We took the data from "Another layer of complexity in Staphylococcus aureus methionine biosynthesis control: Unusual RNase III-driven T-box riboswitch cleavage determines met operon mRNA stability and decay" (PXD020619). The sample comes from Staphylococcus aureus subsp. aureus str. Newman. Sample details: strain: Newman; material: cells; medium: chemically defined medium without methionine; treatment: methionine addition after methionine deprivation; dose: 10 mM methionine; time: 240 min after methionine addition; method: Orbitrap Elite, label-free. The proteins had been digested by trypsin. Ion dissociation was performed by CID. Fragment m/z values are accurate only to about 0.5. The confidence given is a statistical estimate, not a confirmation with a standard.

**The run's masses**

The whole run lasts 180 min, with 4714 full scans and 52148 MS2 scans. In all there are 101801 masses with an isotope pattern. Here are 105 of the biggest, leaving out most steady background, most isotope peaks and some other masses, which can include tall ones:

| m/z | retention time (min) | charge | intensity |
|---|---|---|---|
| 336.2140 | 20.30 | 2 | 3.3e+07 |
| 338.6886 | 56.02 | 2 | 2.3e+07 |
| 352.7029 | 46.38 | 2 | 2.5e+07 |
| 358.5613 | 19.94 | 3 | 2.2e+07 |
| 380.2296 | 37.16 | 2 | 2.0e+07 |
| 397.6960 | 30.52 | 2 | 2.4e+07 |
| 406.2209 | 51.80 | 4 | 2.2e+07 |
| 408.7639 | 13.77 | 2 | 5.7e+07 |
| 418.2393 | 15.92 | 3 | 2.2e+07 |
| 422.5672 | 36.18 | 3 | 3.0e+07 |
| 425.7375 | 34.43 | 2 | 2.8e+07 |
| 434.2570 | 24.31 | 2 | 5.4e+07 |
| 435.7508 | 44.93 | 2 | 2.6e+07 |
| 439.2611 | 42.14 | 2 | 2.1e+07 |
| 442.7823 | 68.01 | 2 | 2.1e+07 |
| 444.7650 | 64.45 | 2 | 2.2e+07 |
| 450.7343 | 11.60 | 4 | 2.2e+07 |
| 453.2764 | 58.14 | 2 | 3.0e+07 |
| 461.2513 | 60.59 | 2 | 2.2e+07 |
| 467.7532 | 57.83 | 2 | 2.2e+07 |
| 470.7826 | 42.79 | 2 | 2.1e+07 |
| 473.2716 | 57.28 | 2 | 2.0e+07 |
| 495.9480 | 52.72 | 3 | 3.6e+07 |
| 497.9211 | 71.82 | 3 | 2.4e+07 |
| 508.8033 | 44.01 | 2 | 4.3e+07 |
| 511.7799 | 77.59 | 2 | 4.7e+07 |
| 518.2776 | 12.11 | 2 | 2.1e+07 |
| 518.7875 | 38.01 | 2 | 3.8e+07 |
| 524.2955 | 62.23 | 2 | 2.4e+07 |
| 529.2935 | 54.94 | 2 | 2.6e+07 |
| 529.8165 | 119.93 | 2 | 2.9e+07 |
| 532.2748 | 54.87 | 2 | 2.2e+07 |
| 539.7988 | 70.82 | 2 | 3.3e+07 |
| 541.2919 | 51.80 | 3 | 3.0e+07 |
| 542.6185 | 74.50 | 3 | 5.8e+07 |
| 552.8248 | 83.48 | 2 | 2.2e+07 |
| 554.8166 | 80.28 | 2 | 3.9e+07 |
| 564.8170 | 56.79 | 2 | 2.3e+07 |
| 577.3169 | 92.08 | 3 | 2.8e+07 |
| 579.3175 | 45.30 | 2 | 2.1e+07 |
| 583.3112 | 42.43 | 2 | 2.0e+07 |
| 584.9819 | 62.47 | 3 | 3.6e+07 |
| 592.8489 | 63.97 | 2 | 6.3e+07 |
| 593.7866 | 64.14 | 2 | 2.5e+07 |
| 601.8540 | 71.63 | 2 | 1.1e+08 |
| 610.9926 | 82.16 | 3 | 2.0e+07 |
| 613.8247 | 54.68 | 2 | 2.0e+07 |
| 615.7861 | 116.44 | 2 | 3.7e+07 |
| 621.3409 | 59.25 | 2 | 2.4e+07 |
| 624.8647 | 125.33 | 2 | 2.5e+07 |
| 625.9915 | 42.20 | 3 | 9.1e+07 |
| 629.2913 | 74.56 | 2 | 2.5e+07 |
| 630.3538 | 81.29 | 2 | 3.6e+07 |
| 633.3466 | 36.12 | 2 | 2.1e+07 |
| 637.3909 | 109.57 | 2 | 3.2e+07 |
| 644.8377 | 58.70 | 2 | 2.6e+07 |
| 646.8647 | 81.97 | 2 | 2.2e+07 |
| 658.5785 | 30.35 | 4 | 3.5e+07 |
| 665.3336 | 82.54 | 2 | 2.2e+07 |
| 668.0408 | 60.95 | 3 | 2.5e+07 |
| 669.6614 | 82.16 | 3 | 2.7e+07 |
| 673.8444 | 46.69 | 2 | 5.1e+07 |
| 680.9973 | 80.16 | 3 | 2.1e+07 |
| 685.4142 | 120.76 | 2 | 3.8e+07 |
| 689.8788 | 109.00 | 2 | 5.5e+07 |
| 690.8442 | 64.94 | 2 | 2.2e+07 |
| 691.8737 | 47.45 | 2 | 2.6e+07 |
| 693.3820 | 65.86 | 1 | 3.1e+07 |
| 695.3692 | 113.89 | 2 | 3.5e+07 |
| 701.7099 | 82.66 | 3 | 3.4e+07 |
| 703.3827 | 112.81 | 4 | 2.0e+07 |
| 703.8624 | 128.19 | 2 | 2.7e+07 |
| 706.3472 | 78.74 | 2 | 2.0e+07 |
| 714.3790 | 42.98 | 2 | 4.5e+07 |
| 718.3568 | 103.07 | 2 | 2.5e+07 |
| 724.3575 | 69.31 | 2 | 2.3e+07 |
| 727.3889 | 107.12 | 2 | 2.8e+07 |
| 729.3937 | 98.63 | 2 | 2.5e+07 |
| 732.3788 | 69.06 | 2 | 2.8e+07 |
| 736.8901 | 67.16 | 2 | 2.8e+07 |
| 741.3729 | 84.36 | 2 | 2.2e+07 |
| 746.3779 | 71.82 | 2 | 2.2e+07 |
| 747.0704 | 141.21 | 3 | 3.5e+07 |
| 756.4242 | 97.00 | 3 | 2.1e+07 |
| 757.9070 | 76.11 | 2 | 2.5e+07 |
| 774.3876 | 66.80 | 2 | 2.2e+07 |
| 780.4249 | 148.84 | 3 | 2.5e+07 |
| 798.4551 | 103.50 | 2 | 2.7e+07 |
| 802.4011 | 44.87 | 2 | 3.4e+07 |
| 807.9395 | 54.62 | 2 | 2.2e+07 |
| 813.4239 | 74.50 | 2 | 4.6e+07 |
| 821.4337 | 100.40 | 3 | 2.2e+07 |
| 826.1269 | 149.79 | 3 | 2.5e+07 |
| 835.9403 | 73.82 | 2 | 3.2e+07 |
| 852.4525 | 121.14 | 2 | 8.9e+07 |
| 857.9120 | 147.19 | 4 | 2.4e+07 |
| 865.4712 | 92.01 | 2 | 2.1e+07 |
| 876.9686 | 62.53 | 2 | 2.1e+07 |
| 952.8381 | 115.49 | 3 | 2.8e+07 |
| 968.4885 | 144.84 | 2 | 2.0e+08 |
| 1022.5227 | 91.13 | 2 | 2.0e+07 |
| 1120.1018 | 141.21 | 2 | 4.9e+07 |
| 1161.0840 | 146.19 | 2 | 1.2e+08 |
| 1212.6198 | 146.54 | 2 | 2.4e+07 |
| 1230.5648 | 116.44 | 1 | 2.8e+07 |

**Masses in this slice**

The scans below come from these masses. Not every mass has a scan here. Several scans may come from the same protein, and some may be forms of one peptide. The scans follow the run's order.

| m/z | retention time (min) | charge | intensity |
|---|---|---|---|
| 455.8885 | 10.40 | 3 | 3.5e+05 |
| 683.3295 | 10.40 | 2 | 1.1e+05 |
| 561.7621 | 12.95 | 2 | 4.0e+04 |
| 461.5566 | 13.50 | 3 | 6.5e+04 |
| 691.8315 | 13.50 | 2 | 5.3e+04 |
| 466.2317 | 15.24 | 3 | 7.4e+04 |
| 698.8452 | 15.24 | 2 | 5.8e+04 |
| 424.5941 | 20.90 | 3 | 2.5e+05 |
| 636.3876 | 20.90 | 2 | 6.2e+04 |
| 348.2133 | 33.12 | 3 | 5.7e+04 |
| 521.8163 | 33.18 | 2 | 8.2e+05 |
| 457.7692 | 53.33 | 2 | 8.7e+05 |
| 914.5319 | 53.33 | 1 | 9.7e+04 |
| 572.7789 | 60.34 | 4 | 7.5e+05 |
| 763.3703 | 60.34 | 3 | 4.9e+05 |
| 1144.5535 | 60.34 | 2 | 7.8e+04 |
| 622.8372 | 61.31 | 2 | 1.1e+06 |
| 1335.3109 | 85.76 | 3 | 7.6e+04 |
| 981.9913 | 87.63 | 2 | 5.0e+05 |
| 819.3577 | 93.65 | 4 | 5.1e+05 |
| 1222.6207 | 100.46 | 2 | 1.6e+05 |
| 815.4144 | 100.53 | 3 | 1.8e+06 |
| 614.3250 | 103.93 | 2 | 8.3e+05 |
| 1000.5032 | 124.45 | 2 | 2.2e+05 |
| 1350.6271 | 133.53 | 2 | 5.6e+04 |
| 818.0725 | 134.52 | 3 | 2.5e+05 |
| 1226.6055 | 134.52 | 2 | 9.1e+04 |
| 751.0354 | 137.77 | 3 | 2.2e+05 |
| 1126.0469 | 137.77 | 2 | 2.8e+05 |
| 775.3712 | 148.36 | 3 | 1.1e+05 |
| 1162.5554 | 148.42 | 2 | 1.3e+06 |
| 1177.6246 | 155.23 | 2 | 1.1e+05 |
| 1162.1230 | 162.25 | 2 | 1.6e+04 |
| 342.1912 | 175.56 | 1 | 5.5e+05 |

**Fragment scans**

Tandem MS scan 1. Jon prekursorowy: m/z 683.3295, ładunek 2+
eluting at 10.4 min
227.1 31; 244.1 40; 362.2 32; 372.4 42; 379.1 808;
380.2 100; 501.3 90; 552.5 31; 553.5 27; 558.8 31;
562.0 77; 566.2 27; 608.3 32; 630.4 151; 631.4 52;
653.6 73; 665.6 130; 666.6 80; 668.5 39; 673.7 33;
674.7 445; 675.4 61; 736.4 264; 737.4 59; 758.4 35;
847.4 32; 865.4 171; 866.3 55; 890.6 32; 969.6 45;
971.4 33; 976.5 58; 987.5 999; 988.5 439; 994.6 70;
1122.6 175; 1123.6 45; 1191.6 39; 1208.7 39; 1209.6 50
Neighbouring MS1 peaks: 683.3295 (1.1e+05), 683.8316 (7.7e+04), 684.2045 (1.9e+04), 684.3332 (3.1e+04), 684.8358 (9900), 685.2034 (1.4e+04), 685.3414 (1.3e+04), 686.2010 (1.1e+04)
Candidates:
  SRKEEGAGGDFGR: high, 99%
From: Cell envelope-related transcriptional attenuator (NWMN_2211, A0A0H3KIE3)
Peak assignments:
227.1 31 = b2-NH3; 244.1 40 = b2; 362.2 32 = y3-NH3; 372.4 42 = b3; 379.1 808 = y3;
380.2 100 = y3 iso1; 501.3 90 = b4; 552.5 31 = unknown; 553.5 27 = unknown; 558.8 31 = unknown;
562.0 77 = y11^2; 566.2 27 = unknown; 608.3 32 = y6; 630.4 151 = b5; 631.4 52 = b5 iso1;
653.6 73 = unknown; 665.6 130 = unknown; 666.6 80 = unknown; 668.5 39 = unknown; 673.7 33 = unknown;
674.7 445 = precursor-H2O^2; 675.4 61 = unknown; 736.4 264 = y8; 737.4 59 = y8 iso1; 758.4 35 = b7;
847.4 32 = y9-H2O; 865.4 171 = y9; 866.3 55 = y9 iso1; 890.6 32 = unknown; 969.6 45 = unknown;
971.4 33 = unknown; 976.5 58 = y10-H2O; 987.5 999 = b10; 988.5 439 = b10 iso1; 994.6 70 = unknown;
1122.6 175 = y11; 1123.6 45 = y11 iso1; 1191.6 39 = b12; 1208.7 39 = unknown; 1209.6 50 = unknown

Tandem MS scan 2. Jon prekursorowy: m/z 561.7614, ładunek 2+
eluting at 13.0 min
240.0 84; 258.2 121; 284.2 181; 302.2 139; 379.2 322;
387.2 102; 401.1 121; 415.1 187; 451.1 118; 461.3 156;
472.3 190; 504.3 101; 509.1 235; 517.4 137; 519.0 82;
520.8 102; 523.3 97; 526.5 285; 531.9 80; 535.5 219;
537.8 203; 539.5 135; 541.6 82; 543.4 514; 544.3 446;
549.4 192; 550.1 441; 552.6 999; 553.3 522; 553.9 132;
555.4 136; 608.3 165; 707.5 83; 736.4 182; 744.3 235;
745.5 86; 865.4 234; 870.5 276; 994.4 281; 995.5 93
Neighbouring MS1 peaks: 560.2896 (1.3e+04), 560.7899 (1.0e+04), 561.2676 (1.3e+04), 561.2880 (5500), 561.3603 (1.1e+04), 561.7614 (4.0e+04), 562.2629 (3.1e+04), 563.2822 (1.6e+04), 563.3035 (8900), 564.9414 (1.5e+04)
Against scan 1, this peptide measures about 243.14 Da lighter. Shared peaks include scan 1's y3, y6, y8 and y9. Shifted by that mass: that scan's b4 to 258.2 (b2 here), b5 to 387.2 (b3 here), b10 to 744.3 (b8 here).
Candidates:
  KEEGAGGDFGR: high, 99%
From: Cell envelope-related transcriptional attenuator (NWMN_2211, A0A0H3KIE3)
Peak assignments:
240.0 84 = unknown; 258.2 121 = b2; 284.2 181 = unknown; 302.2 139 = unknown; 379.2 322 = y3;
387.2 102 = b3; 401.1 121 = unknown; 415.1 187 = unknown; 451.1 118 = unknown; 461.3 156 = unknown;
472.3 190 = unknown; 504.3 101 = unknown; 509.1 235 = unknown; 517.4 137 = unknown; 519.0 82 = unknown;
520.8 102 = unknown; 523.3 97 = unknown; 526.5 285 = unknown; 531.9 80 = unknown; 535.5 219 = unknown;
537.8 203 = unknown; 539.5 135 = unknown; 541.6 82 = unknown; 543.4 514 = unknown; 544.3 446 = unknown;
549.4 192 = unknown; 550.1 441 = unknown; 552.6 999 = precursor-H2O^2; 553.3 522 = unknown; 553.9 132 = unknown;
555.4 136 = unknown; 608.3 165 = y6; 707.5 83 = unknown; 736.4 182 = y8; 744.3 235 = b8;
745.5 86 = unknown; 865.4 234 = y9; 870.5 276 = unknown; 994.4 281 = y10; 995.5 93 = y10 iso1

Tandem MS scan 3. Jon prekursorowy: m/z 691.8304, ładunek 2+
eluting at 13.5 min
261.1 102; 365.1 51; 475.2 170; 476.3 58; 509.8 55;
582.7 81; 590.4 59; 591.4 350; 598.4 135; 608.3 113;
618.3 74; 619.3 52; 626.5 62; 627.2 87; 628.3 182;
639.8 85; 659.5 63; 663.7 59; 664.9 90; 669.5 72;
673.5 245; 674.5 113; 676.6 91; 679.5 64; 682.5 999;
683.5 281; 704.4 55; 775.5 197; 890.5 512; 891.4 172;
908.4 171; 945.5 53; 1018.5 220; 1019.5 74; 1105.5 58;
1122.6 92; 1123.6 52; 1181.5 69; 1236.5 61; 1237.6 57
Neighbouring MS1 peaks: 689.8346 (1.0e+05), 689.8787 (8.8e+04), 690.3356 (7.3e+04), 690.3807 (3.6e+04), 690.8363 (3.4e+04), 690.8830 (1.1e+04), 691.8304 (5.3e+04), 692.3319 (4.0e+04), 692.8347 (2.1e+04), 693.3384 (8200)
Candidates:
  SNYKDANDTINK: high, 99%
From: Cell envelope-related transcriptional attenuator (NWMN_2211, A0A0H3KIE3)
Peak assignments:
261.1 102 = y2; 365.1 51 = b3; 475.2 170 = y4 or b4-H2O; 476.3 58 = unknown; 509.8 55 = y9^2;
582.7 81 = unknown; 590.4 59 = unknown; 591.4 350 = y10^2 or b5-NH3; 598.4 135 = unknown; 608.3 113 = b5;
618.3 74 = unknown; 619.3 52 = unknown; 626.5 62 = unknown; 627.2 87 = unknown; 628.3 182 = unknown;
639.8 85 = unknown; 659.5 63 = unknown; 663.7 59 = unknown; 664.9 90 = unknown; 669.5 72 = unknown;
673.5 245 = unknown; 674.5 113 = unknown; 676.6 91 = unknown; 679.5 64 = b6; 682.5 999 = precursor-H2O^2;
683.5 281 = unknown; 704.4 55 = y6; 775.5 197 = y7; 890.5 512 = y8; 891.4 172 = unknown;
908.4 171 = b8; 945.5 53 = unknown; 1018.5 220 = y9; 1019.5 74 = y9 iso1; 1105.5 58 = b10-NH3;
1122.6 92 = b10; 1123.6 52 = b10 iso1; 1181.5 69 = y10; 1236.5 61 = b11; 1237.6 57 = b11 iso1

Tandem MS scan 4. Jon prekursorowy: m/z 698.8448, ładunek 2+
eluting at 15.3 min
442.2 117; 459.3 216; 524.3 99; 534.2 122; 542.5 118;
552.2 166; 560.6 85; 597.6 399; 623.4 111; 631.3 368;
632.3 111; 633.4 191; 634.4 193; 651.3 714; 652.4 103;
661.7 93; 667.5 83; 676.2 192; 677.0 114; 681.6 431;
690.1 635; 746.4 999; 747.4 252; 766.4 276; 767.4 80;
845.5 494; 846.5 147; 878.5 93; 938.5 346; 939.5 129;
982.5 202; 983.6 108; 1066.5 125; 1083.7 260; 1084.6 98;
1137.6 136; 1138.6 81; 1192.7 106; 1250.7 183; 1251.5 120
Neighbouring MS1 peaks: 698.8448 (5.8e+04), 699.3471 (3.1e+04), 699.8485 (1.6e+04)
Candidates:
  GQQTHVN(+0.98)GDQALK: high, 99%
From: Cell envelope-related transcriptional attenuator (NWMN_2211, A0A0H3KIE3)
Peak assignments:
442.2 117 = y4-NH3; 459.3 216 = y4; 524.3 99 = a5; 534.2 122 = unknown; 542.5 118 = y10^2;
552.2 166 = b5; 560.6 85 = unknown; 597.6 399 = y11-H2O^2; 623.4 111 = a6; 631.3 368 = y6;
632.3 111 = y6 iso1; 633.4 191 = b6-H2O; 634.4 193 = b6-NH3; 651.3 714 = b6; 652.4 103 = b6 iso1;
661.7 93 = unknown; 667.5 83 = unknown; 676.2 192 = unknown; 677.0 114 = unknown; 681.6 431 = unknown;
690.1 635 = precursor-H2O^2; 746.4 999 = y7; 747.4 252 = y7 iso1; 766.4 276 = b7; 767.4 80 = b7 iso1;
845.5 494 = y8; 846.5 147 = y8 iso1; 878.5 93 = unknown; 938.5 346 = b9; 939.5 129 = b9 iso1;
982.5 202 = y9; 983.6 108 = y9 iso1; 1066.5 125 = b10; 1083.7 260 = y10; 1084.6 98 = y10 iso1;
1137.6 136 = b11; 1138.6 81 = b11 iso1; 1192.7 106 = unknown; 1250.7 183 = b12; 1251.5 120 = b12 iso1

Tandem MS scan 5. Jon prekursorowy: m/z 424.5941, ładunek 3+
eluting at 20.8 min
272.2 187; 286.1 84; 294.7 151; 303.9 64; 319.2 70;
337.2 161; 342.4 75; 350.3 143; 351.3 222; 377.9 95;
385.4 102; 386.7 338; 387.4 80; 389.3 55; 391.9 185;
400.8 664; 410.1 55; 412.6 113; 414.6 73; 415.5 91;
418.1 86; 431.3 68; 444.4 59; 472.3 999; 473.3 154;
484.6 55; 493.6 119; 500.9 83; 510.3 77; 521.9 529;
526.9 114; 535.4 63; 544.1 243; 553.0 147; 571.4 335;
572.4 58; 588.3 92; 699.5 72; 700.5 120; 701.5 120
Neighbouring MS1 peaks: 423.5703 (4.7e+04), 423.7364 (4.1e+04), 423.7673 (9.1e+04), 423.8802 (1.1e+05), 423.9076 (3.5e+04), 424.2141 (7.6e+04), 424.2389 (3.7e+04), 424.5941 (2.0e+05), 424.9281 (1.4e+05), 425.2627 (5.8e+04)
Candidates:
  TKKTEIVSIPR: high, 99%
From: Cell envelope-related transcriptional attenuator (NWMN_2211, A0A0H3KIE3)
Peak assignments:
272.2 187 = y2; 286.1 84 = unknown; 294.7 151 = b5^2; 303.9 64 = unknown; 319.2 70 = unknown;
337.2 161 = unknown; 342.4 75 = unknown; 350.3 143 = unknown; 351.3 222 = b6^2; 377.9 95 = unknown;
385.4 102 = y3; 386.7 338 = unknown; 387.4 80 = unknown; 389.3 55 = unknown; 391.9 185 = b7-H2O^2;
400.8 664 = b7^2; 410.1 55 = unknown; 412.6 113 = unknown; 414.6 73 = unknown; 415.5 91 = unknown;
418.1 86 = unknown; 431.3 68 = a4; 444.4 59 = b8^2; 472.3 999 = y4; 473.3 154 = y4 iso1;
484.6 55 = unknown; 493.6 119 = unknown; 500.9 83 = b9^2; 510.3 77 = unknown; 521.9 529 = y9^2;
526.9 114 = unknown; 535.4 63 = unknown; 544.1 243 = unknown; 553.0 147 = unknown; 571.4 335 = y5;
572.4 58 = y5 iso1; 588.3 92 = b5; 699.5 72 = unknown; 700.5 120 = unknown; 701.5 120 = b6

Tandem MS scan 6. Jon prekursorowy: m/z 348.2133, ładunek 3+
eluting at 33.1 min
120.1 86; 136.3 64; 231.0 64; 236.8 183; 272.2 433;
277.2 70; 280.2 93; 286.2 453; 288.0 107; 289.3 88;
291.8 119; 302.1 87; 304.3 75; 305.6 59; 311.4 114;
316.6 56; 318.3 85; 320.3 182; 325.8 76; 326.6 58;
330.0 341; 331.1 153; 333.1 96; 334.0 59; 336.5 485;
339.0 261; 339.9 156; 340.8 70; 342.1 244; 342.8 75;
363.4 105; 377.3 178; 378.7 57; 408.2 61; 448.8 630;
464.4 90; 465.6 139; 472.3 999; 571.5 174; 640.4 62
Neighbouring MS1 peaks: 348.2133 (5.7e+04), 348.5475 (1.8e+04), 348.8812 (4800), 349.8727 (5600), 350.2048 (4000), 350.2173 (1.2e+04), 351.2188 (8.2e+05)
Candidates:
  KTEIVSIPR: fairly high, 95%
From: Cell envelope-related transcriptional attenuator (NWMN_2211, A0A0H3KIE3)
Peak assignments:
120.1 86 = unknown; 136.3 64 = unknown; 231.0 64 = unknown; 236.8 183 = y4^2 or b4^2; 272.2 433 = y2;
277.2 70 = unknown; 280.2 93 = unknown; 286.2 453 = y5^2 or b5^2; 288.0 107 = unknown; 289.3 88 = unknown;
291.8 119 = unknown; 302.1 87 = unknown; 304.3 75 = unknown; 305.6 59 = unknown; 311.4 114 = unknown;
316.6 56 = unknown; 318.3 85 = unknown; 320.3 182 = unknown; 325.8 76 = unknown; 326.6 58 = unknown;
330.0 341 = b6^2; 331.1 153 = unknown; 333.1 96 = unknown; 334.0 59 = unknown; 336.5 485 = unknown;
339.0 261 = unknown; 339.9 156 = unknown; 340.8 70 = unknown; 342.1 244 = unknown; 342.8 75 = y6^2;
363.4 105 = unknown; 377.3 178 = b7-H2O^2; 378.7 57 = unknown; 408.2 61 = unknown; 448.8 630 = y8-H2O^2;
464.4 90 = unknown; 465.6 139 = unknown; 472.3 999 = y4 or b4; 571.5 174 = unknown; 640.4 62 = b6-H2O

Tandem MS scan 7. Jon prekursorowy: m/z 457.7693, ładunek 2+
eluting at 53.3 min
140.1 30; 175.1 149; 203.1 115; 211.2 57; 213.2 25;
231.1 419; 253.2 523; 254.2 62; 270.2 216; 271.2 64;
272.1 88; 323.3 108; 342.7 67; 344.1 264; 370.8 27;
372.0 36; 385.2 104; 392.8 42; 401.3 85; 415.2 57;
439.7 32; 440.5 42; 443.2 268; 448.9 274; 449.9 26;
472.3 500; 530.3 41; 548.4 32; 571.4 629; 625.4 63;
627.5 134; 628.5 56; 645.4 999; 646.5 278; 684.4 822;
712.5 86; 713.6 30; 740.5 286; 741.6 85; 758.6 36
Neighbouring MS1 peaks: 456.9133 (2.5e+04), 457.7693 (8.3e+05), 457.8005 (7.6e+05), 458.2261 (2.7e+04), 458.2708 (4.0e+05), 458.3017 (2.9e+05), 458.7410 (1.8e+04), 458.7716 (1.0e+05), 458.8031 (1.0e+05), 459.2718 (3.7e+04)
Relative to scan 5, the neutral mass is about 357.24 Da lighter. The peaks in common include scan 5's y2, y3, y4 and y5. Shifted by that mass: scan 5's b5 to 231.1 (b2 here), b6 to 344.1 (b3 here).
Candidates:
  TEIVSIPR: high, 99%
From: Cell envelope-related transcriptional attenuator (NWMN_2211, A0A0H3KIE3)
Peak assignments:
140.1 30 = unknown; 175.1 149 = y1; 203.1 115 = a2; 211.2 57 = unknown; 213.2 25 = b2-H2O;
231.1 419 = b2; 253.2 523 = unknown; 254.2 62 = unknown; 270.2 216 = unknown; 271.2 64 = unknown;
272.1 88 = y2; 323.3 108 = unknown; 342.7 67 = y6^2; 344.1 264 = b3; 370.8 27 = unknown;
372.0 36 = unknown; 385.2 104 = y3; 392.8 42 = unknown; 401.3 85 = unknown; 415.2 57 = a4;
439.7 32 = unknown; 440.5 42 = unknown; 443.2 268 = b4; 448.9 274 = precursor-H2O^2; 449.9 26 = unknown;
472.3 500 = y4; 530.3 41 = b5; 548.4 32 = unknown; 571.4 629 = y5; 625.4 63 = b6-H2O;
627.5 134 = unknown; 628.5 56 = unknown; 645.4 999 = unknown; 646.5 278 = unknown; 684.4 822 = y6;
712.5 86 = unknown; 713.6 30 = unknown; 740.5 286 = b7; 741.6 85 = b7 iso1; 758.6 36 = unknown

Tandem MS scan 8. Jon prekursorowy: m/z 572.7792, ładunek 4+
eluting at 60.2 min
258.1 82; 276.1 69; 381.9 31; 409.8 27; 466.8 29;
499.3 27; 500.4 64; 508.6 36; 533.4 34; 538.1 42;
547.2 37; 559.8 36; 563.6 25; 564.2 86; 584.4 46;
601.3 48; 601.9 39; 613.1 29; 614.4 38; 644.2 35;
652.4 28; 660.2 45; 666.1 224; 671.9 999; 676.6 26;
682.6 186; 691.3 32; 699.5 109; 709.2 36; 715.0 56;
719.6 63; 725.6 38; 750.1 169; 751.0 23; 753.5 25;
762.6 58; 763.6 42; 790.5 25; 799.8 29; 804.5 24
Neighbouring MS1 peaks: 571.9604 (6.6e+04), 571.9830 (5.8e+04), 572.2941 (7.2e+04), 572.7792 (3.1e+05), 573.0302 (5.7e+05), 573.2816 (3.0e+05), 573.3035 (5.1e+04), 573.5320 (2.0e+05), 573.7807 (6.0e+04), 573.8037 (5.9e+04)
Candidates:
  NEDKGFVTGLHTSHLNFDEK: high, 99%
From: Uncharacterized hydrolase SAV1398 (SAV1398, Q99U87)
Peak assignments:
258.1 82 = y2-H2O; 276.1 69 = y2; 381.9 31 = unknown; 409.8 27 = unknown; 466.8 29 = unknown;
499.3 27 = unknown; 500.4 64 = unknown; 508.6 36 = unknown; 533.4 34 = unknown; 538.1 42 = unknown;
547.2 37 = unknown; 559.8 36 = unknown; 563.6 25 = unknown; 564.2 86 = unknown; 584.4 46 = unknown;
601.3 48 = unknown; 601.9 39 = unknown; 613.1 29 = unknown; 614.4 38 = y10^2; 644.2 35 = unknown;
652.4 28 = y5; 660.2 45 = unknown; 666.1 224 = b18-NH3^3 or b18-H2O^3; 671.9 999 = b18^3; 676.6 26 = unknown;
682.6 186 = y18^3; 691.3 32 = b6; 699.5 109 = y12^2; 709.2 36 = unknown; 715.0 56 = unknown;
719.6 63 = unknown; 725.6 38 = unknown; 750.1 169 = y13^2; 751.0 23 = unknown; 753.5 25 = unknown;
762.6 58 = unknown; 763.6 42 = unknown; 790.5 25 = unknown; 799.8 29 = unknown; 804.5 24 = unknown

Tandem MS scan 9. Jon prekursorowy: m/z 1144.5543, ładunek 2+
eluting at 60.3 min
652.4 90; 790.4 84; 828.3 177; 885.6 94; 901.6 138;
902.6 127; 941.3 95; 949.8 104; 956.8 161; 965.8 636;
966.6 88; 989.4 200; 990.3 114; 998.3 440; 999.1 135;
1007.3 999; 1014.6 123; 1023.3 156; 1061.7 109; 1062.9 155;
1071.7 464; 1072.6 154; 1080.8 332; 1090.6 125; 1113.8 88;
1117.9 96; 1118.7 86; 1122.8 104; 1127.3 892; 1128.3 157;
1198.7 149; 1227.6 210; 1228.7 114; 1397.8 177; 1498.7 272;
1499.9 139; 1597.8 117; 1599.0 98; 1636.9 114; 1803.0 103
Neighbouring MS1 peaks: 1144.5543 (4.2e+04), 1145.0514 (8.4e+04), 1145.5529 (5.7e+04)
Candidates:
  NEDKGFVTGLHTSHLNFDEK: high, 99%
From: Uncharacterized hydrolase SAV1398 (SAV1398, Q99U87)
Peak assignments:
652.4 90 = y5; 790.4 84 = b7; 828.3 177 = unknown; 885.6 94 = y7-NH3; 901.6 138 = y16^2;
902.6 127 = unknown; 941.3 95 = unknown; 949.8 104 = b17^2; 956.8 161 = unknown; 965.8 636 = y17^2;
966.6 88 = unknown; 989.4 200 = y8; 990.3 114 = y8 iso1; 998.3 440 = unknown; 999.1 135 = unknown;
1007.3 999 = b18^2; 1014.6 123 = unknown; 1023.3 156 = y18^2; 1061.7 109 = b10; 1062.9 155 = unknown;
1071.7 464 = b19^2; 1072.6 154 = unknown; 1080.8 332 = unknown; 1090.6 125 = y9; 1113.8 88 = unknown;
1117.9 96 = unknown; 1118.7 86 = unknown; 1122.8 104 = unknown; 1127.3 892 = unknown; 1128.3 157 = unknown;
1198.7 149 = b11; 1227.6 210 = y10; 1228.7 114 = y10 iso1; 1397.8 177 = y12; 1498.7 272 = y13;
1499.9 139 = y13 iso1; 1597.8 117 = y14; 1599.0 98 = y14 iso1; 1636.9 114 = b15; 1803.0 103 = unknown

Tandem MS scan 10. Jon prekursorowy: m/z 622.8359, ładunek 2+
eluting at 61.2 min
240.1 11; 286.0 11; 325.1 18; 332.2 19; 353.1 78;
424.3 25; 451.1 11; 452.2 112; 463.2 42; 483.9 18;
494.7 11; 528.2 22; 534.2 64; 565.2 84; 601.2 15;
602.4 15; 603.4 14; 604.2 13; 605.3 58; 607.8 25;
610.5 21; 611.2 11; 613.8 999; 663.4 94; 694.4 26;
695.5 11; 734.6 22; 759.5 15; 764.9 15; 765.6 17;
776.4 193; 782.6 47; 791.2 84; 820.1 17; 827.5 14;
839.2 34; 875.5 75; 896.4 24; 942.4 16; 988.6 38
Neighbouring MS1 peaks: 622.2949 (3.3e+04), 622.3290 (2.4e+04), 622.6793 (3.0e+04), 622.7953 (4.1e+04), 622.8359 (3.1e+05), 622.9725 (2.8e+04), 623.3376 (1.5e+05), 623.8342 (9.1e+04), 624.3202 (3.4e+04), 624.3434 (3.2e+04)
Candidates:
  QQIVLEAMANK: high, 99%
From: Cell envelope-related transcriptional attenuator (NWMN_2211, A0A0H3KIE3)
Peak assignments:
240.1 11 = unknown; 286.0 11 = unknown; 325.1 18 = unknown; 332.2 19 = y3; 353.1 78 = b3-NH3;
424.3 25 = unknown; 451.1 11 = unknown; 452.2 112 = b4-NH3; 463.2 42 = y4; 483.9 18 = unknown;
494.7 11 = unknown; 528.2 22 = unknown; 534.2 64 = y5; 565.2 84 = b5-NH3; 601.2 15 = unknown;
602.4 15 = unknown; 603.4 14 = unknown; 604.2 13 = unknown; 605.3 58 = unknown; 607.8 25 = unknown;
610.5 21 = unknown; 611.2 11 = unknown; 613.8 999 = precursor-H2O^2; 663.4 94 = y6; 694.4 26 = b6-NH3;
695.5 11 = b6-NH3 iso1; 734.6 22 = unknown; 759.5 15 = unknown; 764.9 15 = unknown; 765.6 17 = unknown;
776.4 193 = y7; 782.6 47 = b7; 791.2 84 = unknown; 820.1 17 = unknown; 827.5 14 = unknown;
839.2 34 = unknown; 875.5 75 = y8; 896.4 24 = b8-NH3; 942.4 16 = unknown; 988.6 38 = y9

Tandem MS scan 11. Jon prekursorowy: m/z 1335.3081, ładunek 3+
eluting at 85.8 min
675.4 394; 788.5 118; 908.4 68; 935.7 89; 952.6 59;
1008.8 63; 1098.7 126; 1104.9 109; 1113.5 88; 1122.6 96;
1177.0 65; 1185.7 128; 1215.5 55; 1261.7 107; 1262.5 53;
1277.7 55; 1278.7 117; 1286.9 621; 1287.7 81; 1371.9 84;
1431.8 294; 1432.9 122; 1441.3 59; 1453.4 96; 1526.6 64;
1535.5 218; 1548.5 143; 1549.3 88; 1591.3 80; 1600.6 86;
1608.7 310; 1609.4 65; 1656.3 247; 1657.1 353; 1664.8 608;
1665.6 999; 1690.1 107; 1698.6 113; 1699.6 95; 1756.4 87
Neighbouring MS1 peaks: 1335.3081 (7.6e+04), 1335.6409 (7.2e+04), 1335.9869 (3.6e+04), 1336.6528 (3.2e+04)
Candidates:
  SNYKDANDTINKHQLSGQGGIQSDGLYYFIPSEQSK via the M+1 peak: low, 40%
  SNYKDANDTIN(+0.98)KHQLSGQGGIQSDGLYYFIPSEQSK: very low, 15%
  SNYKDANDTINKHQ(+0.98)LSGQGGIQSDGLYYFIPSEQSK: very low, 10%
  SNYKDANDTINKHQLSGQ(+0.98)GGIQSDGLYYFIPSEQSK: very low, 5%
  other: very low, 30%
From: Cell envelope-related transcriptional attenuator (NWMN_2211, A0A0H3KIE3), if the peptide is right
Peak assignments (first sequence):
675.4 394 = y6; 788.5 118 = y7; 908.4 68 = b8; 935.7 89 = y8; 952.6 59 = unknown;
1008.8 63 = unknown; 1098.7 126 = y9; 1104.9 109 = unknown; 1113.5 88 = unknown; 1122.6 96 = b10;
1177.0 65 = unknown; 1185.7 128 = b22^2; 1215.5 55 = unknown; 1261.7 107 = y10; 1262.5 53 = y10 iso1;
1277.7 55 = b24-H2O^2; 1278.7 117 = unknown; 1286.9 621 = b24^2; 1287.7 81 = unknown; 1371.9 84 = b26^2;
1431.8 294 = y12; 1432.9 122 = y12 iso1; 1441.3 59 = y26^2; 1453.4 96 = b27^2; 1526.6 64 = unknown;
1535.5 218 = unknown; 1548.5 143 = y28^2; 1549.3 88 = unknown; 1591.3 80 = unknown; 1600.6 86 = unknown;
1608.7 310 = b29^2; 1609.4 65 = unknown; 1656.3 247 = unknown; 1657.1 353 = unknown; 1664.8 608 = b30^2;
1665.6 999 = unknown; 1690.1 107 = unknown; 1698.6 113 = y31^2; 1699.6 95 = unknown; 1756.4 87 = unknown

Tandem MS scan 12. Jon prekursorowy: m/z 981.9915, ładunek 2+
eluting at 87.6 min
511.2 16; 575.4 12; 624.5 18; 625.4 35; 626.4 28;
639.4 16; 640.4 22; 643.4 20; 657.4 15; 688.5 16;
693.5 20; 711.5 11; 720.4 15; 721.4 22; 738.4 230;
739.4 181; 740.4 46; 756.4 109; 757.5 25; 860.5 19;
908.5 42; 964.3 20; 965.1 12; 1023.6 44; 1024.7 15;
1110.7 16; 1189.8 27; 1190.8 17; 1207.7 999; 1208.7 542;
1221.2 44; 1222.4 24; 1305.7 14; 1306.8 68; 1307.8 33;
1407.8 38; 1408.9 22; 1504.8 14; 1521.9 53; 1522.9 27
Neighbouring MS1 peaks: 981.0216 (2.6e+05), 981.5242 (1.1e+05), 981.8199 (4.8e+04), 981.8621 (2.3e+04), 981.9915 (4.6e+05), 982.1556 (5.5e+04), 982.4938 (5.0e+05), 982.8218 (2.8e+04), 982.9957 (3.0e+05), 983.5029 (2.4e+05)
Candidates:
  AGEAINTVPSN(+0.98)GYLEGTIR: high, 98%
From: Uncharacterized hydrolase SAV1398 (SAV1398, Q99U87)
Peak assignments:
511.2 16 = unknown; 575.4 12 = unknown; 624.5 18 = unknown; 625.4 35 = unknown; 626.4 28 = unknown;
639.4 16 = unknown; 640.4 22 = b7-NH3; 643.4 20 = unknown; 657.4 15 = b7; 688.5 16 = y6;
693.5 20 = unknown; 711.5 11 = unknown; 720.4 15 = unknown; 721.4 22 = unknown; 738.4 230 = b8-H2O;
739.4 181 = unknown; 740.4 46 = unknown; 756.4 109 = b8; 757.5 25 = b8 iso1; 860.5 19 = unknown;
908.5 42 = y8; 964.3 20 = unknown; 965.1 12 = unknown; 1023.6 44 = y9; 1024.7 15 = y9 iso1;
1110.7 16 = unknown; 1189.8 27 = y11-H2O; 1190.8 17 = y11-H2O iso1; 1207.7 999 = y11; 1208.7 542 = y11 iso1;
1221.2 44 = unknown; 1222.4 24 = unknown; 1305.7 14 = unknown; 1306.8 68 = y12; 1307.8 33 = y12 iso1;
1407.8 38 = y13; 1408.9 22 = y13 iso1; 1504.8 14 = unknown; 1521.9 53 = y14; 1522.9 27 = y14 iso1

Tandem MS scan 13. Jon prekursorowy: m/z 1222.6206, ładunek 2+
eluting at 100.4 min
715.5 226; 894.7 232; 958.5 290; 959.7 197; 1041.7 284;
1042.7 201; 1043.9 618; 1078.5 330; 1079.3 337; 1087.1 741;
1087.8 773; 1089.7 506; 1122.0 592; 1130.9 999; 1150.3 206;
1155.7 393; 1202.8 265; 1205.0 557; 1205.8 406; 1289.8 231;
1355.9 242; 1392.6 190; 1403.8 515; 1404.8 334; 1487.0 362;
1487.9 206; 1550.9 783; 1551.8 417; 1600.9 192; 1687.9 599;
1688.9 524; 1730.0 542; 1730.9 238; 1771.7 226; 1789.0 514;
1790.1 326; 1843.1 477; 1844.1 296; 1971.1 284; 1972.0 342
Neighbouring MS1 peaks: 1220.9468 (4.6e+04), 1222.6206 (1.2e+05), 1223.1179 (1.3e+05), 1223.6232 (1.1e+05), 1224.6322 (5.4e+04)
Candidates:
  IASPSSITHFNSLMNEIQNNVK: high, 99%
From: Cell envelope-related transcriptional attenuator (NWMN_2211, A0A0H3KIE3)
Peak assignments:
715.5 226 = y6; 894.7 232 = b9; 958.5 290 = y8; 959.7 197 = y8 iso1; 1041.7 284 = b10;
1042.7 201 = b10 iso1; 1043.9 618 = unknown; 1078.5 330 = unknown; 1079.3 337 = unknown; 1087.1 741 = y19^2;
1087.8 773 = unknown; 1089.7 506 = y9; 1122.0 592 = unknown; 1130.9 999 = y20^2; 1150.3 206 = unknown;
1155.7 393 = b11; 1202.8 265 = y10; 1205.0 557 = unknown; 1205.8 406 = unknown; 1289.8 231 = y11;
1355.9 242 = b13; 1392.6 190 = unknown; 1403.8 515 = y12; 1404.8 334 = y12 iso1; 1487.0 362 = b14;
1487.9 206 = b14 iso1; 1550.9 783 = y13; 1551.8 417 = y13 iso1; 1600.9 192 = b15; 1687.9 599 = y14;
1688.9 524 = y14 iso1; 1730.0 542 = b16; 1730.9 238 = b16 iso1; 1771.7 226 = unknown; 1789.0 514 = y15;
1790.1 326 = y15 iso1; 1843.1 477 = b17; 1844.1 296 = b17 iso1; 1971.1 284 = b18; 1972.0 342 = b18 iso1

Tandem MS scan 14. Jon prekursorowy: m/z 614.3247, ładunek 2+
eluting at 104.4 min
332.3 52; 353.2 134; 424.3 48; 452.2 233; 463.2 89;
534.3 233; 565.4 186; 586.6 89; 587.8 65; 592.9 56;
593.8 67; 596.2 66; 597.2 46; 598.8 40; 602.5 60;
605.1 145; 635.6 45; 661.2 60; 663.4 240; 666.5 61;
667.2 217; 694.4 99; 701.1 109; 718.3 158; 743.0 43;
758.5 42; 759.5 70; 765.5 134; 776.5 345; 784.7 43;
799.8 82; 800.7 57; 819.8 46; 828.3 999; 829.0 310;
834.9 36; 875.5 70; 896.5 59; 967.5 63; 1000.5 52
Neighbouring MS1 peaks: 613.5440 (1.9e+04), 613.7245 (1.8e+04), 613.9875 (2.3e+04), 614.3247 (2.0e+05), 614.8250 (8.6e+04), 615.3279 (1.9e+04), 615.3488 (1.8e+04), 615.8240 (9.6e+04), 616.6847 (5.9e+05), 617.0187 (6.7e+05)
Compared with scan 10, the neutral mass is about 17.02 Da lighter. Recurring here: that scan's y3, y4, y5, y6, y7 and y8. Shifted by that mass: that scan's b7 to 765.5.
Candidates:
  (-17.03)-QQIVLEAMANK: high, 99%
From: Cell envelope-related transcriptional attenuator (NWMN_2211, A0A0H3KIE3)
Peak assignments:
332.3 52 = y3; 353.2 134 = b3; 424.3 48 = a4; 452.2 233 = b4; 463.2 89 = y4;
534.3 233 = y5; 565.4 186 = b5; 586.6 89 = unknown; 587.8 65 = unknown; 592.9 56 = unknown;
593.8 67 = unknown; 596.2 66 = unknown; 597.2 46 = unknown; 598.8 40 = unknown; 602.5 60 = unknown;
605.1 145 = precursor-H2O^2; 635.6 45 = unknown; 661.2 60 = unknown; 663.4 240 = y6; 666.5 61 = a6;
667.2 217 = unknown; 694.4 99 = b6; 701.1 109 = unknown; 718.3 158 = unknown; 743.0 43 = unknown;
758.5 42 = y7-H2O; 759.5 70 = y7-NH3; 765.5 134 = b7; 776.5 345 = y7; 784.7 43 = unknown;
799.8 82 = unknown; 800.7 57 = unknown; 819.8 46 = unknown; 828.3 999 = unknown; 829.0 310 = unknown;
834.9 36 = unknown; 875.5 70 = y8; 896.5 59 = b8; 967.5 63 = b9; 1000.5 52 = unknown

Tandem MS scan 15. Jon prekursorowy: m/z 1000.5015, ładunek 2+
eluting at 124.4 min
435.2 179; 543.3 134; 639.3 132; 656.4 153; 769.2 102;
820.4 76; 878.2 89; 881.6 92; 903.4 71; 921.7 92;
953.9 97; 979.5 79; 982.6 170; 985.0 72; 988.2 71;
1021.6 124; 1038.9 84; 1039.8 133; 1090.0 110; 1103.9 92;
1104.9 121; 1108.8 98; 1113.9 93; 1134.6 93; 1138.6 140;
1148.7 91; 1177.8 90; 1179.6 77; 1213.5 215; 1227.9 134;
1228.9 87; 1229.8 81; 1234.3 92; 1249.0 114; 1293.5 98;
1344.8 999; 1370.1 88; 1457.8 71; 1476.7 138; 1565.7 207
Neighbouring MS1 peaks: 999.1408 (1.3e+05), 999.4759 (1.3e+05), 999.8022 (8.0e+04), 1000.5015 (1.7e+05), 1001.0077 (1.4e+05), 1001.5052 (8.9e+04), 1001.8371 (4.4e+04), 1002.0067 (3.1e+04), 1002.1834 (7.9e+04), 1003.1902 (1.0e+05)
Candidates:
  (+57.02)-ADIDALPILEENDVPYR: very low, 35%
  other: medium, 65%
From: Uncharacterized hydrolase SAV1398 (SAV1398, Q99U87), if the peptide is right
Peak assignments:
435.2 179 = y3; 543.3 134 = b5; 639.3 132 = unknown; 656.4 153 = b6; 769.2 102 = unknown;
820.4 76 = unknown; 878.2 89 = unknown; 881.6 92 = unknown; 903.4 71 = unknown; 921.7 92 = unknown;
953.9 97 = unknown; 979.5 79 = b9; 982.6 170 = unknown; 985.0 72 = unknown; 988.2 71 = unknown;
1021.6 124 = y8; 1038.9 84 = unknown; 1039.8 133 = unknown; 1090.0 110 = unknown; 1103.9 92 = unknown;
1104.9 121 = unknown; 1108.8 98 = unknown; 1113.9 93 = unknown; 1134.6 93 = y9; 1138.6 140 = unknown;
1148.7 91 = unknown; 1177.8 90 = unknown; 1179.6 77 = unknown; 1213.5 215 = unknown; 1227.9 134 = unknown;
1228.9 87 = unknown; 1229.8 81 = unknown; 1234.3 92 = unknown; 1249.0 114 = unknown; 1293.5 98 = unknown;
1344.8 999 = y11; 1370.1 88 = unknown; 1457.8 71 = y12; 1476.7 138 = unknown; 1565.7 207 = unknown

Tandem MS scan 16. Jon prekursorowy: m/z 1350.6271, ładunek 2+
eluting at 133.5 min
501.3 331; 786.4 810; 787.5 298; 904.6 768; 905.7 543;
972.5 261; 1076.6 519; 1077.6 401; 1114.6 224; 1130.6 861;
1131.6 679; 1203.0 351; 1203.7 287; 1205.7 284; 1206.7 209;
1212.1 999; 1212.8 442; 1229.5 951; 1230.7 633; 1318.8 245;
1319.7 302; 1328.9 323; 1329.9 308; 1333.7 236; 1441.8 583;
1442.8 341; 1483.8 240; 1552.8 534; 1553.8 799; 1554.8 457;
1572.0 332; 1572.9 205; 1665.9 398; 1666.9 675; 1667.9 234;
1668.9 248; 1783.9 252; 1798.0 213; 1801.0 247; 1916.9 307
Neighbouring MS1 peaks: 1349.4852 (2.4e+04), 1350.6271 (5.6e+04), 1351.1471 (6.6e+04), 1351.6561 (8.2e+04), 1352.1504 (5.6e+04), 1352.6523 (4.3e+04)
Candidates:
  YDC(+57.02)PLETGVIAYLEGN(+0.98)GSHTIAYR: fairly high, 85%
  other: very low, 15%
From: Uncharacterized hydrolase SAV1398 (SAV1398, Q99U87)
Peak assignments:
501.3 331 = unknown; 786.4 810 = unknown; 787.5 298 = unknown; 904.6 768 = y8; 905.7 543 = y8 iso1;
972.5 261 = unknown; 1076.6 519 = y10; 1077.6 401 = y10 iso1; 1114.6 224 = unknown; 1130.6 861 = b10-H2O;
1131.6 679 = b10-H2O iso1; 1203.0 351 = unknown; 1203.7 287 = unknown; 1205.7 284 = y11; 1206.7 209 = y11 iso1;
1212.1 999 = y22^2; 1212.8 442 = unknown; 1229.5 951 = unknown; 1230.7 633 = unknown; 1318.8 245 = y12;
1319.7 302 = unknown; 1328.9 323 = unknown; 1329.9 308 = unknown; 1333.7 236 = unknown; 1441.8 583 = unknown;
1442.8 341 = unknown; 1483.8 240 = unknown; 1552.8 534 = y14; 1553.8 799 = unknown; 1554.8 457 = unknown;
1572.0 332 = unknown; 1572.9 205 = unknown; 1665.9 398 = y15; 1666.9 675 = unknown; 1667.9 234 = unknown;
1668.9 248 = unknown; 1783.9 252 = unknown; 1798.0 213 = unknown; 1801.0 247 = unknown; 1916.9 307 = unknown

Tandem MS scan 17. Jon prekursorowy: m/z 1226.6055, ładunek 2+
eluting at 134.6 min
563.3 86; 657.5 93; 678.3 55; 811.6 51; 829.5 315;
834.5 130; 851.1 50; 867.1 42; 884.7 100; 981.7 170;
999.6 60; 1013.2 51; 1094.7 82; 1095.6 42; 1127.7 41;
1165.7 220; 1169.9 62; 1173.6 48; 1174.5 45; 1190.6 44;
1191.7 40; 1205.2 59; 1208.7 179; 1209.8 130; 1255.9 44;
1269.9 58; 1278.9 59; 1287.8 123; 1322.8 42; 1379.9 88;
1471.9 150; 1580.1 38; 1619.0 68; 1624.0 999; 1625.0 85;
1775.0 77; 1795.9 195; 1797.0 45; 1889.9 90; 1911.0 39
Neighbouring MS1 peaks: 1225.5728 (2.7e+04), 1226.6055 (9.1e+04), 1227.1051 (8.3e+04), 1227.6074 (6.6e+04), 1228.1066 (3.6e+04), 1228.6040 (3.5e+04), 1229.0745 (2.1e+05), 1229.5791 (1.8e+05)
Candidates:
  KVSLNDGDPFTIALFGVDSDADR: high, 99%
From: Cell envelope-related transcriptional attenuator (NWMN_2211, A0A0H3KIE3)
Peak assignments:
563.3 86 = y5; 657.5 93 = b6; 678.3 55 = y6; 811.6 51 = b8-H2O; 829.5 315 = b8;
834.5 130 = y8; 851.1 50 = unknown; 867.1 42 = unknown; 884.7 100 = unknown; 981.7 170 = y9;
999.6 60 = unknown; 1013.2 51 = y19^2; 1094.7 82 = y10; 1095.6 42 = y10 iso1; 1127.7 41 = unknown;
1165.7 220 = y11; 1169.9 62 = unknown; 1173.6 48 = unknown; 1174.5 45 = unknown; 1190.6 44 = unknown;
1191.7 40 = unknown; 1205.2 59 = unknown; 1208.7 179 = unknown; 1209.8 130 = unknown; 1255.9 44 = unknown;
1269.9 58 = b12-H2O; 1278.9 59 = y12; 1287.8 123 = b12; 1322.8 42 = unknown; 1379.9 88 = y13;
1471.9 150 = b14; 1580.1 38 = unknown; 1619.0 68 = b15; 1624.0 999 = y15; 1625.0 85 = y15 iso1;
1775.0 77 = b17; 1795.9 195 = y17; 1797.0 45 = y17 iso1; 1889.9 90 = b18; 1911.0 39 = y18

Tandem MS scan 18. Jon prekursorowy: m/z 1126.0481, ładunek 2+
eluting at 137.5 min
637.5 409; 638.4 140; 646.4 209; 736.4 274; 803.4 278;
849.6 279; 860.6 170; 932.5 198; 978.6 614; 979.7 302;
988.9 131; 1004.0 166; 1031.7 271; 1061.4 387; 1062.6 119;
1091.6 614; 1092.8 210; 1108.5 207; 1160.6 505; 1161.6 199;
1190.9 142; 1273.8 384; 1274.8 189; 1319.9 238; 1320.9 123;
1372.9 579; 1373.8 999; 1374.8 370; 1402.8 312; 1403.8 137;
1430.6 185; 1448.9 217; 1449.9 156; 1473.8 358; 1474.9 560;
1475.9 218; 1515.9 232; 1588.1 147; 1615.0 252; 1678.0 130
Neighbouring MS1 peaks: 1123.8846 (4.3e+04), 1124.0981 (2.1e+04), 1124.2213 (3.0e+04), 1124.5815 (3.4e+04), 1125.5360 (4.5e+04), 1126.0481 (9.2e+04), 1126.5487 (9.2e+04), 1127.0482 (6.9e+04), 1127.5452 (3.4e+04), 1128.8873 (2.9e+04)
Candidates:
  DMSDSELAELVDVNRTTVTR: fairly high, 90%
From: Putative phage repressor (BN1321_330020, A0A0U1MS71)
Peak assignments:
637.5 409 = y11^2; 638.4 140 = unknown; 646.4 209 = unknown; 736.4 274 = unknown; 803.4 278 = unknown;
849.6 279 = b8 or y15-H2O^2; 860.6 170 = unknown; 932.5 198 = unknown; 978.6 614 = b9; 979.7 302 = b9 iso1;
988.9 131 = unknown; 1004.0 166 = unknown; 1031.7 271 = unknown; 1061.4 387 = y9; 1062.6 119 = unknown;
1091.6 614 = b10; 1092.8 210 = b10 iso1; 1108.5 207 = unknown; 1160.6 505 = y10; 1161.6 199 = y10 iso1;
1190.9 142 = unknown; 1273.8 384 = y11; 1274.8 189 = y11 iso1; 1319.9 238 = unknown; 1320.9 123 = unknown;
1372.9 579 = unknown; 1373.8 999 = unknown; 1374.8 370 = unknown; 1402.8 312 = y12; 1403.8 137 = y12 iso1;
1430.6 185 = unknown; 1448.9 217 = unknown; 1449.9 156 = unknown; 1473.8 358 = y13; 1474.9 560 = unknown;
1475.9 218 = unknown; 1515.9 232 = unknown; 1588.1 147 = unknown; 1615.0 252 = unknown; 1678.0 130 = unknown

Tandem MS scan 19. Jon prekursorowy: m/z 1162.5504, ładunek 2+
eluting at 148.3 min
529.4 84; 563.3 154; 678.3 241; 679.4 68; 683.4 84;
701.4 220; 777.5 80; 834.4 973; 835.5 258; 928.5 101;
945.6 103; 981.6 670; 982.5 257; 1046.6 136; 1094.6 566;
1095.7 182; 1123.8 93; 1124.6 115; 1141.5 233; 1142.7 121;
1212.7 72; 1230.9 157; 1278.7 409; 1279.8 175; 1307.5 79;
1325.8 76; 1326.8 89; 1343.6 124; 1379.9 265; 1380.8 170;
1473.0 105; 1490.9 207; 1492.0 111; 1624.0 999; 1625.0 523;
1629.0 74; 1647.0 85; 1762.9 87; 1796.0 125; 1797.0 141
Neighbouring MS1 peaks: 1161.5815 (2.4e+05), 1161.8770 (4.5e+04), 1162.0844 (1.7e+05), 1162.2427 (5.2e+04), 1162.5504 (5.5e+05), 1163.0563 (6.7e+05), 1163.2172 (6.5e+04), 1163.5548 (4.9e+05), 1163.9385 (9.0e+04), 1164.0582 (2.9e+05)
Compared with scan 17, the neutral mass is about 128.11 Da lighter. Shared peaks include scan 17's y6, y8, y9, y10, y12, y13, y15 and y17. Moved by the same mass: that scan's b6 to 529.4 (b5 here), b8 to 701.4 (b7 here), b15 to 1490.9 (b14 here), b17 to 1647.0 (b16 here).
Candidates:
  VSLNDGDPFTIALFGVDSDADR: fairly high, 90%
From: Cell envelope-related transcriptional attenuator (NWMN_2211, A0A0H3KIE3)
Peak assignments:
529.4 84 = b5; 563.3 154 = y5; 678.3 241 = y6; 679.4 68 = y6 iso1; 683.4 84 = b7-H2O;
701.4 220 = b7; 777.5 80 = y7; 834.4 973 = y8; 835.5 258 = y8 iso1; 928.5 101 = b9-NH3;
945.6 103 = b9; 981.6 670 = y9; 982.5 257 = y9 iso1; 1046.6 136 = b10; 1094.6 566 = y10;
1095.7 182 = y10 iso1; 1123.8 93 = unknown; 1124.6 115 = unknown; 1141.5 233 = unknown; 1142.7 121 = unknown;
1212.7 72 = b12-H2O; 1230.9 157 = b12; 1278.7 409 = y12; 1279.8 175 = y12 iso1; 1307.5 79 = unknown;
1325.8 76 = b13-H2O; 1326.8 89 = b13-NH3; 1343.6 124 = unknown; 1379.9 265 = y13; 1380.8 170 = y13 iso1;
1473.0 105 = unknown; 1490.9 207 = b14; 1492.0 111 = b14 iso1; 1624.0 999 = y15; 1625.0 523 = y15 iso1;
1629.0 74 = b16-H2O; 1647.0 85 = b16; 1762.9 87 = unknown; 1796.0 125 = y17; 1797.0 141 = y17 iso1

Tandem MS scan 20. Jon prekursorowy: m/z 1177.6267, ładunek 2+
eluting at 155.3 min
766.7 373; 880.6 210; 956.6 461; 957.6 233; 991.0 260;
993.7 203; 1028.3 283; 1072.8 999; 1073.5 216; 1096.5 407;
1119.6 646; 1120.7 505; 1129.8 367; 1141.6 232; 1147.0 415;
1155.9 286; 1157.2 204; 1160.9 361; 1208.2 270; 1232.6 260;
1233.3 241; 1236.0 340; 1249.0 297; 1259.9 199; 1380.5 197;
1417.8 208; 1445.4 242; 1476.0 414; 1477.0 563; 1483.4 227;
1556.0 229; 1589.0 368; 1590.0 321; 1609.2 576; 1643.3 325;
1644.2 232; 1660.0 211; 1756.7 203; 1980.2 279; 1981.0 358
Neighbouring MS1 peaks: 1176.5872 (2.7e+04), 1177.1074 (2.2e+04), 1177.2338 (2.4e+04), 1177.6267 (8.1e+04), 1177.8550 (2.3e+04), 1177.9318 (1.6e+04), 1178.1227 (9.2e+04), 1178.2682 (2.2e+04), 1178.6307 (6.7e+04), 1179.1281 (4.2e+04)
Candidates:
  (+57.02)-VLINVVNFYENLLNNYKEV: low, 40%
  other: low, 60%
From: a variant or close relative of Uncharacterized hydrolase SAV1398 (SAV1398, Q99U87), if the peptide is right
Peak assignments:
766.7 373 = y6; 880.6 210 = unknown; 956.6 461 = b8; 957.6 233 = b8 iso1; 991.0 260 = unknown;
993.7 203 = unknown; 1028.3 283 = unknown; 1072.8 999 = unknown; 1073.5 216 = unknown; 1096.5 407 = unknown;
1119.6 646 = b9 or b18^2; 1120.7 505 = unknown; 1129.8 367 = unknown; 1141.6 232 = unknown; 1147.0 415 = unknown;
1155.9 286 = unknown; 1157.2 204 = unknown; 1160.9 361 = unknown; 1208.2 270 = unknown; 1232.6 260 = unknown;
1233.3 241 = unknown; 1236.0 340 = y10; 1249.0 297 = b10; 1259.9 199 = unknown; 1380.5 197 = unknown;
1417.8 208 = unknown; 1445.4 242 = unknown; 1476.0 414 = b12; 1477.0 563 = unknown; 1483.4 227 = unknown;
1556.0 229 = unknown; 1589.0 368 = b13; 1590.0 321 = b13 iso1; 1609.2 576 = unknown; 1643.3 325 = unknown;
1644.2 232 = unknown; 1660.0 211 = y13; 1756.7 203 = unknown; 1980.2 279 = b16; 1981.0 358 = b16 iso1

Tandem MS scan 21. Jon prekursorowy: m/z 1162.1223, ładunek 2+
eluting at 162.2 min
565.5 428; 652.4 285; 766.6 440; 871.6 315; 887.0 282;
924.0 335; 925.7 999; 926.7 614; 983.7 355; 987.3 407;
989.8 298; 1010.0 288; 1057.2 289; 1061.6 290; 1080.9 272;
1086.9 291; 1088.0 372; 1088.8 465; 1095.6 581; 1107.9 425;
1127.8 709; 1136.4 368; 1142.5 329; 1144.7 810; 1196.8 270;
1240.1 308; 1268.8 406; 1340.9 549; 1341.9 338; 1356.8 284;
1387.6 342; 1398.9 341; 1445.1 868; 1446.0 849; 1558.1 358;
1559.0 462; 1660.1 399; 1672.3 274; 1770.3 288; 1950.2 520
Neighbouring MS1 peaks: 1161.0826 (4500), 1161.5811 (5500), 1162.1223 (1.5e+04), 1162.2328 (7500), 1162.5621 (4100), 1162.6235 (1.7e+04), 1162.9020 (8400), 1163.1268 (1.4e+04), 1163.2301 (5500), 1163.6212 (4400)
Candidates:
  (+26.02)-VLINVVNFYENLLNNYKEV: low, 40%
  other: low, 60%
From: a variant or close relative of Uncharacterized hydrolase SAV1398 (SAV1398, Q99U87), if the peptide is right
Peak assignments:
565.5 428 = b5; 652.4 285 = y5; 766.6 440 = y6; 871.6 315 = unknown; 887.0 282 = unknown;
924.0 335 = unknown; 925.7 999 = b8; 926.7 614 = b8 iso1; 983.7 355 = unknown; 987.3 407 = unknown;
989.8 298 = unknown; 1010.0 288 = unknown; 1057.2 289 = unknown; 1061.6 290 = unknown; 1080.9 272 = unknown;
1086.9 291 = unknown; 1088.0 372 = unknown; 1088.8 465 = b9; 1095.6 581 = unknown; 1107.9 425 = unknown;
1127.8 709 = unknown; 1136.4 368 = unknown; 1142.5 329 = unknown; 1144.7 810 = unknown; 1196.8 270 = unknown;
1240.1 308 = unknown; 1268.8 406 = unknown; 1340.9 549 = unknown; 1341.9 338 = unknown; 1356.8 284 = unknown;
1387.6 342 = unknown; 1398.9 341 = y11; 1445.1 868 = b12; 1446.0 849 = b12 iso1; 1558.1 358 = b13;
1559.0 462 = unknown; 1660.1 399 = y13; 1672.3 274 = b14; 1770.3 288 = unknown; 1950.2 520 = unknown

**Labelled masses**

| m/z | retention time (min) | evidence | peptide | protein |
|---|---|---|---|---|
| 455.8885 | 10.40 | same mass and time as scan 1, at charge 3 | SRKEEGAGGDFGR | Cell envelope-related transcriptional attenuator (A0A0H3KIE3) |
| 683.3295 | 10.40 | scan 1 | SRKEEGAGGDFGR | Cell envelope-related transcriptional attenuator (A0A0H3KIE3) |
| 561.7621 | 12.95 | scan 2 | KEEGAGGDFGR | Cell envelope-related transcriptional attenuator (A0A0H3KIE3) |
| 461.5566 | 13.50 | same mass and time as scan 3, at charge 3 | SNYKDANDTINK | Cell envelope-related transcriptional attenuator (A0A0H3KIE3) |
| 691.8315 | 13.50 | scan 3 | SNYKDANDTINK | Cell envelope-related transcriptional attenuator (A0A0H3KIE3) |
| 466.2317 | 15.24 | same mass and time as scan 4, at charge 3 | GQQTHVN(+0.98)GDQALK | Cell envelope-related transcriptional attenuator (A0A0H3KIE3) |
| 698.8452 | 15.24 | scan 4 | GQQTHVN(+0.98)GDQALK | Cell envelope-related transcriptional attenuator (A0A0H3KIE3) |
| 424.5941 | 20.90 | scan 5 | TKKTEIVSIPR | Cell envelope-related transcriptional attenuator (A0A0H3KIE3) |
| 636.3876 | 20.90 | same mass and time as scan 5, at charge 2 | TKKTEIVSIPR | Cell envelope-related transcriptional attenuator (A0A0H3KIE3) |
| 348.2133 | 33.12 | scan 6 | KTEIVSIPR | Cell envelope-related transcriptional attenuator (A0A0H3KIE3) |
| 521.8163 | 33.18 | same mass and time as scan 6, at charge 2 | KTEIVSIPR | Cell envelope-related transcriptional attenuator (A0A0H3KIE3) |
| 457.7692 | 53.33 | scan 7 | TEIVSIPR | Cell envelope-related transcriptional attenuator (A0A0H3KIE3) |
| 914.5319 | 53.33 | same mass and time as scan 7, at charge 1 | TEIVSIPR | Cell envelope-related transcriptional attenuator (A0A0H3KIE3) |
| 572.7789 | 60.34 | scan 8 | NEDKGFVTGLHTSHLNFDEK | SAV1398 |
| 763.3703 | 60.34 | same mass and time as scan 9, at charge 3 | NEDKGFVTGLHTSHLNFDEK | SAV1398 |
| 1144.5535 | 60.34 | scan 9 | NEDKGFVTGLHTSHLNFDEK | SAV1398 |
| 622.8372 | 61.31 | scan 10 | QQIVLEAMANK | Cell envelope-related transcriptional attenuator (A0A0H3KIE3) |
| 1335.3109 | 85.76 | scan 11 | SNYKDANDTINKHQLSGQGGIQSDGLYYFIPSEQSK via the M+1 peak (only a guess) | Cell envelope-related transcriptional attenuator (A0A0H3KIE3), if the peptide is right |
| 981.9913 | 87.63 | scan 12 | AGEAINTVPSN(+0.98)GYLEGTIR | SAV1398 |
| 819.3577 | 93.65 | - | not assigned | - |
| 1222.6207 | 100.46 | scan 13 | IASPSSITHFNSLMNEIQNNVK | Cell envelope-related transcriptional attenuator (A0A0H3KIE3) |
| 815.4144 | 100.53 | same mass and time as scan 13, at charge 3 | IASPSSITHFNSLMNEIQNNVK | Cell envelope-related transcriptional attenuator (A0A0H3KIE3) |
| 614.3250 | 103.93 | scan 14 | (-17.03)-QQIVLEAMANK | Cell envelope-related transcriptional attenuator (A0A0H3KIE3) |
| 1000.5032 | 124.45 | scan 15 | (+57.02)-ADIDALPILEENDVPYR (only a guess) | SAV1398, if the peptide is right |
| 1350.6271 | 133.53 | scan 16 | YDC(+57.02)PLETGVIAYLEGN(+0.98)GSHTIAYR | SAV1398 |
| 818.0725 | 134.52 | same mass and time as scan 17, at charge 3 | KVSLNDGDPFTIALFGVDSDADR | Cell envelope-related transcriptional attenuator (A0A0H3KIE3) |
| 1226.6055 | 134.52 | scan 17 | KVSLNDGDPFTIALFGVDSDADR | Cell envelope-related transcriptional attenuator (A0A0H3KIE3) |
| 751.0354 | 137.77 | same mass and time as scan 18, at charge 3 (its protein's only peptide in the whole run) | DMSDSELAELVDVNRTTVTR | Putative phage repressor (A0A0U1MS71) (rests on one peptide) |
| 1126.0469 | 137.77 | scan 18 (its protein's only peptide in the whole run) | DMSDSELAELVDVNRTTVTR | Putative phage repressor (A0A0U1MS71) (rests on one peptide) |
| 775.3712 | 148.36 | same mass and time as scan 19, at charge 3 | VSLNDGDPFTIALFGVDSDADR | Cell envelope-related transcriptional attenuator (A0A0H3KIE3) |
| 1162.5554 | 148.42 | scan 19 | VSLNDGDPFTIALFGVDSDADR | Cell envelope-related transcriptional attenuator (A0A0H3KIE3) |
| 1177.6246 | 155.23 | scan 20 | (+57.02)-VLINVVNFYENLLNNYKEV (only a guess) | a variant or close relative of SAV1398, if the peptide is right |
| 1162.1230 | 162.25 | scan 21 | (+26.02)-VLINVVNFYENLLNNYKEV (only a guess) | a variant or close relative of SAV1398, if the peptide is right |
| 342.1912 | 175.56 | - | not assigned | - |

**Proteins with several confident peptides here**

- Scans 1, 2, 3, 4, 5, 6, 7, 10, 13, 14, 17 and 19: 11 peptides of Cell envelope-related transcriptional attenuator (NWMN_2211, A0A0H3KIE3). These scans cover residues 60-82, 103-113, 191-203, 207-219, 223-255 and 268-279 of its 315 residues. Scan 11 may belong here too.
- Scans 8, 9, 12 and 16: 3 peptides of Uncharacterized hydrolase SAV1398 (SAV1398, Q99U87). These scans cover residues 42-65, 234-252 and 345-364 of its 383 residues. Scans 15, 20 and 21 may belong here too.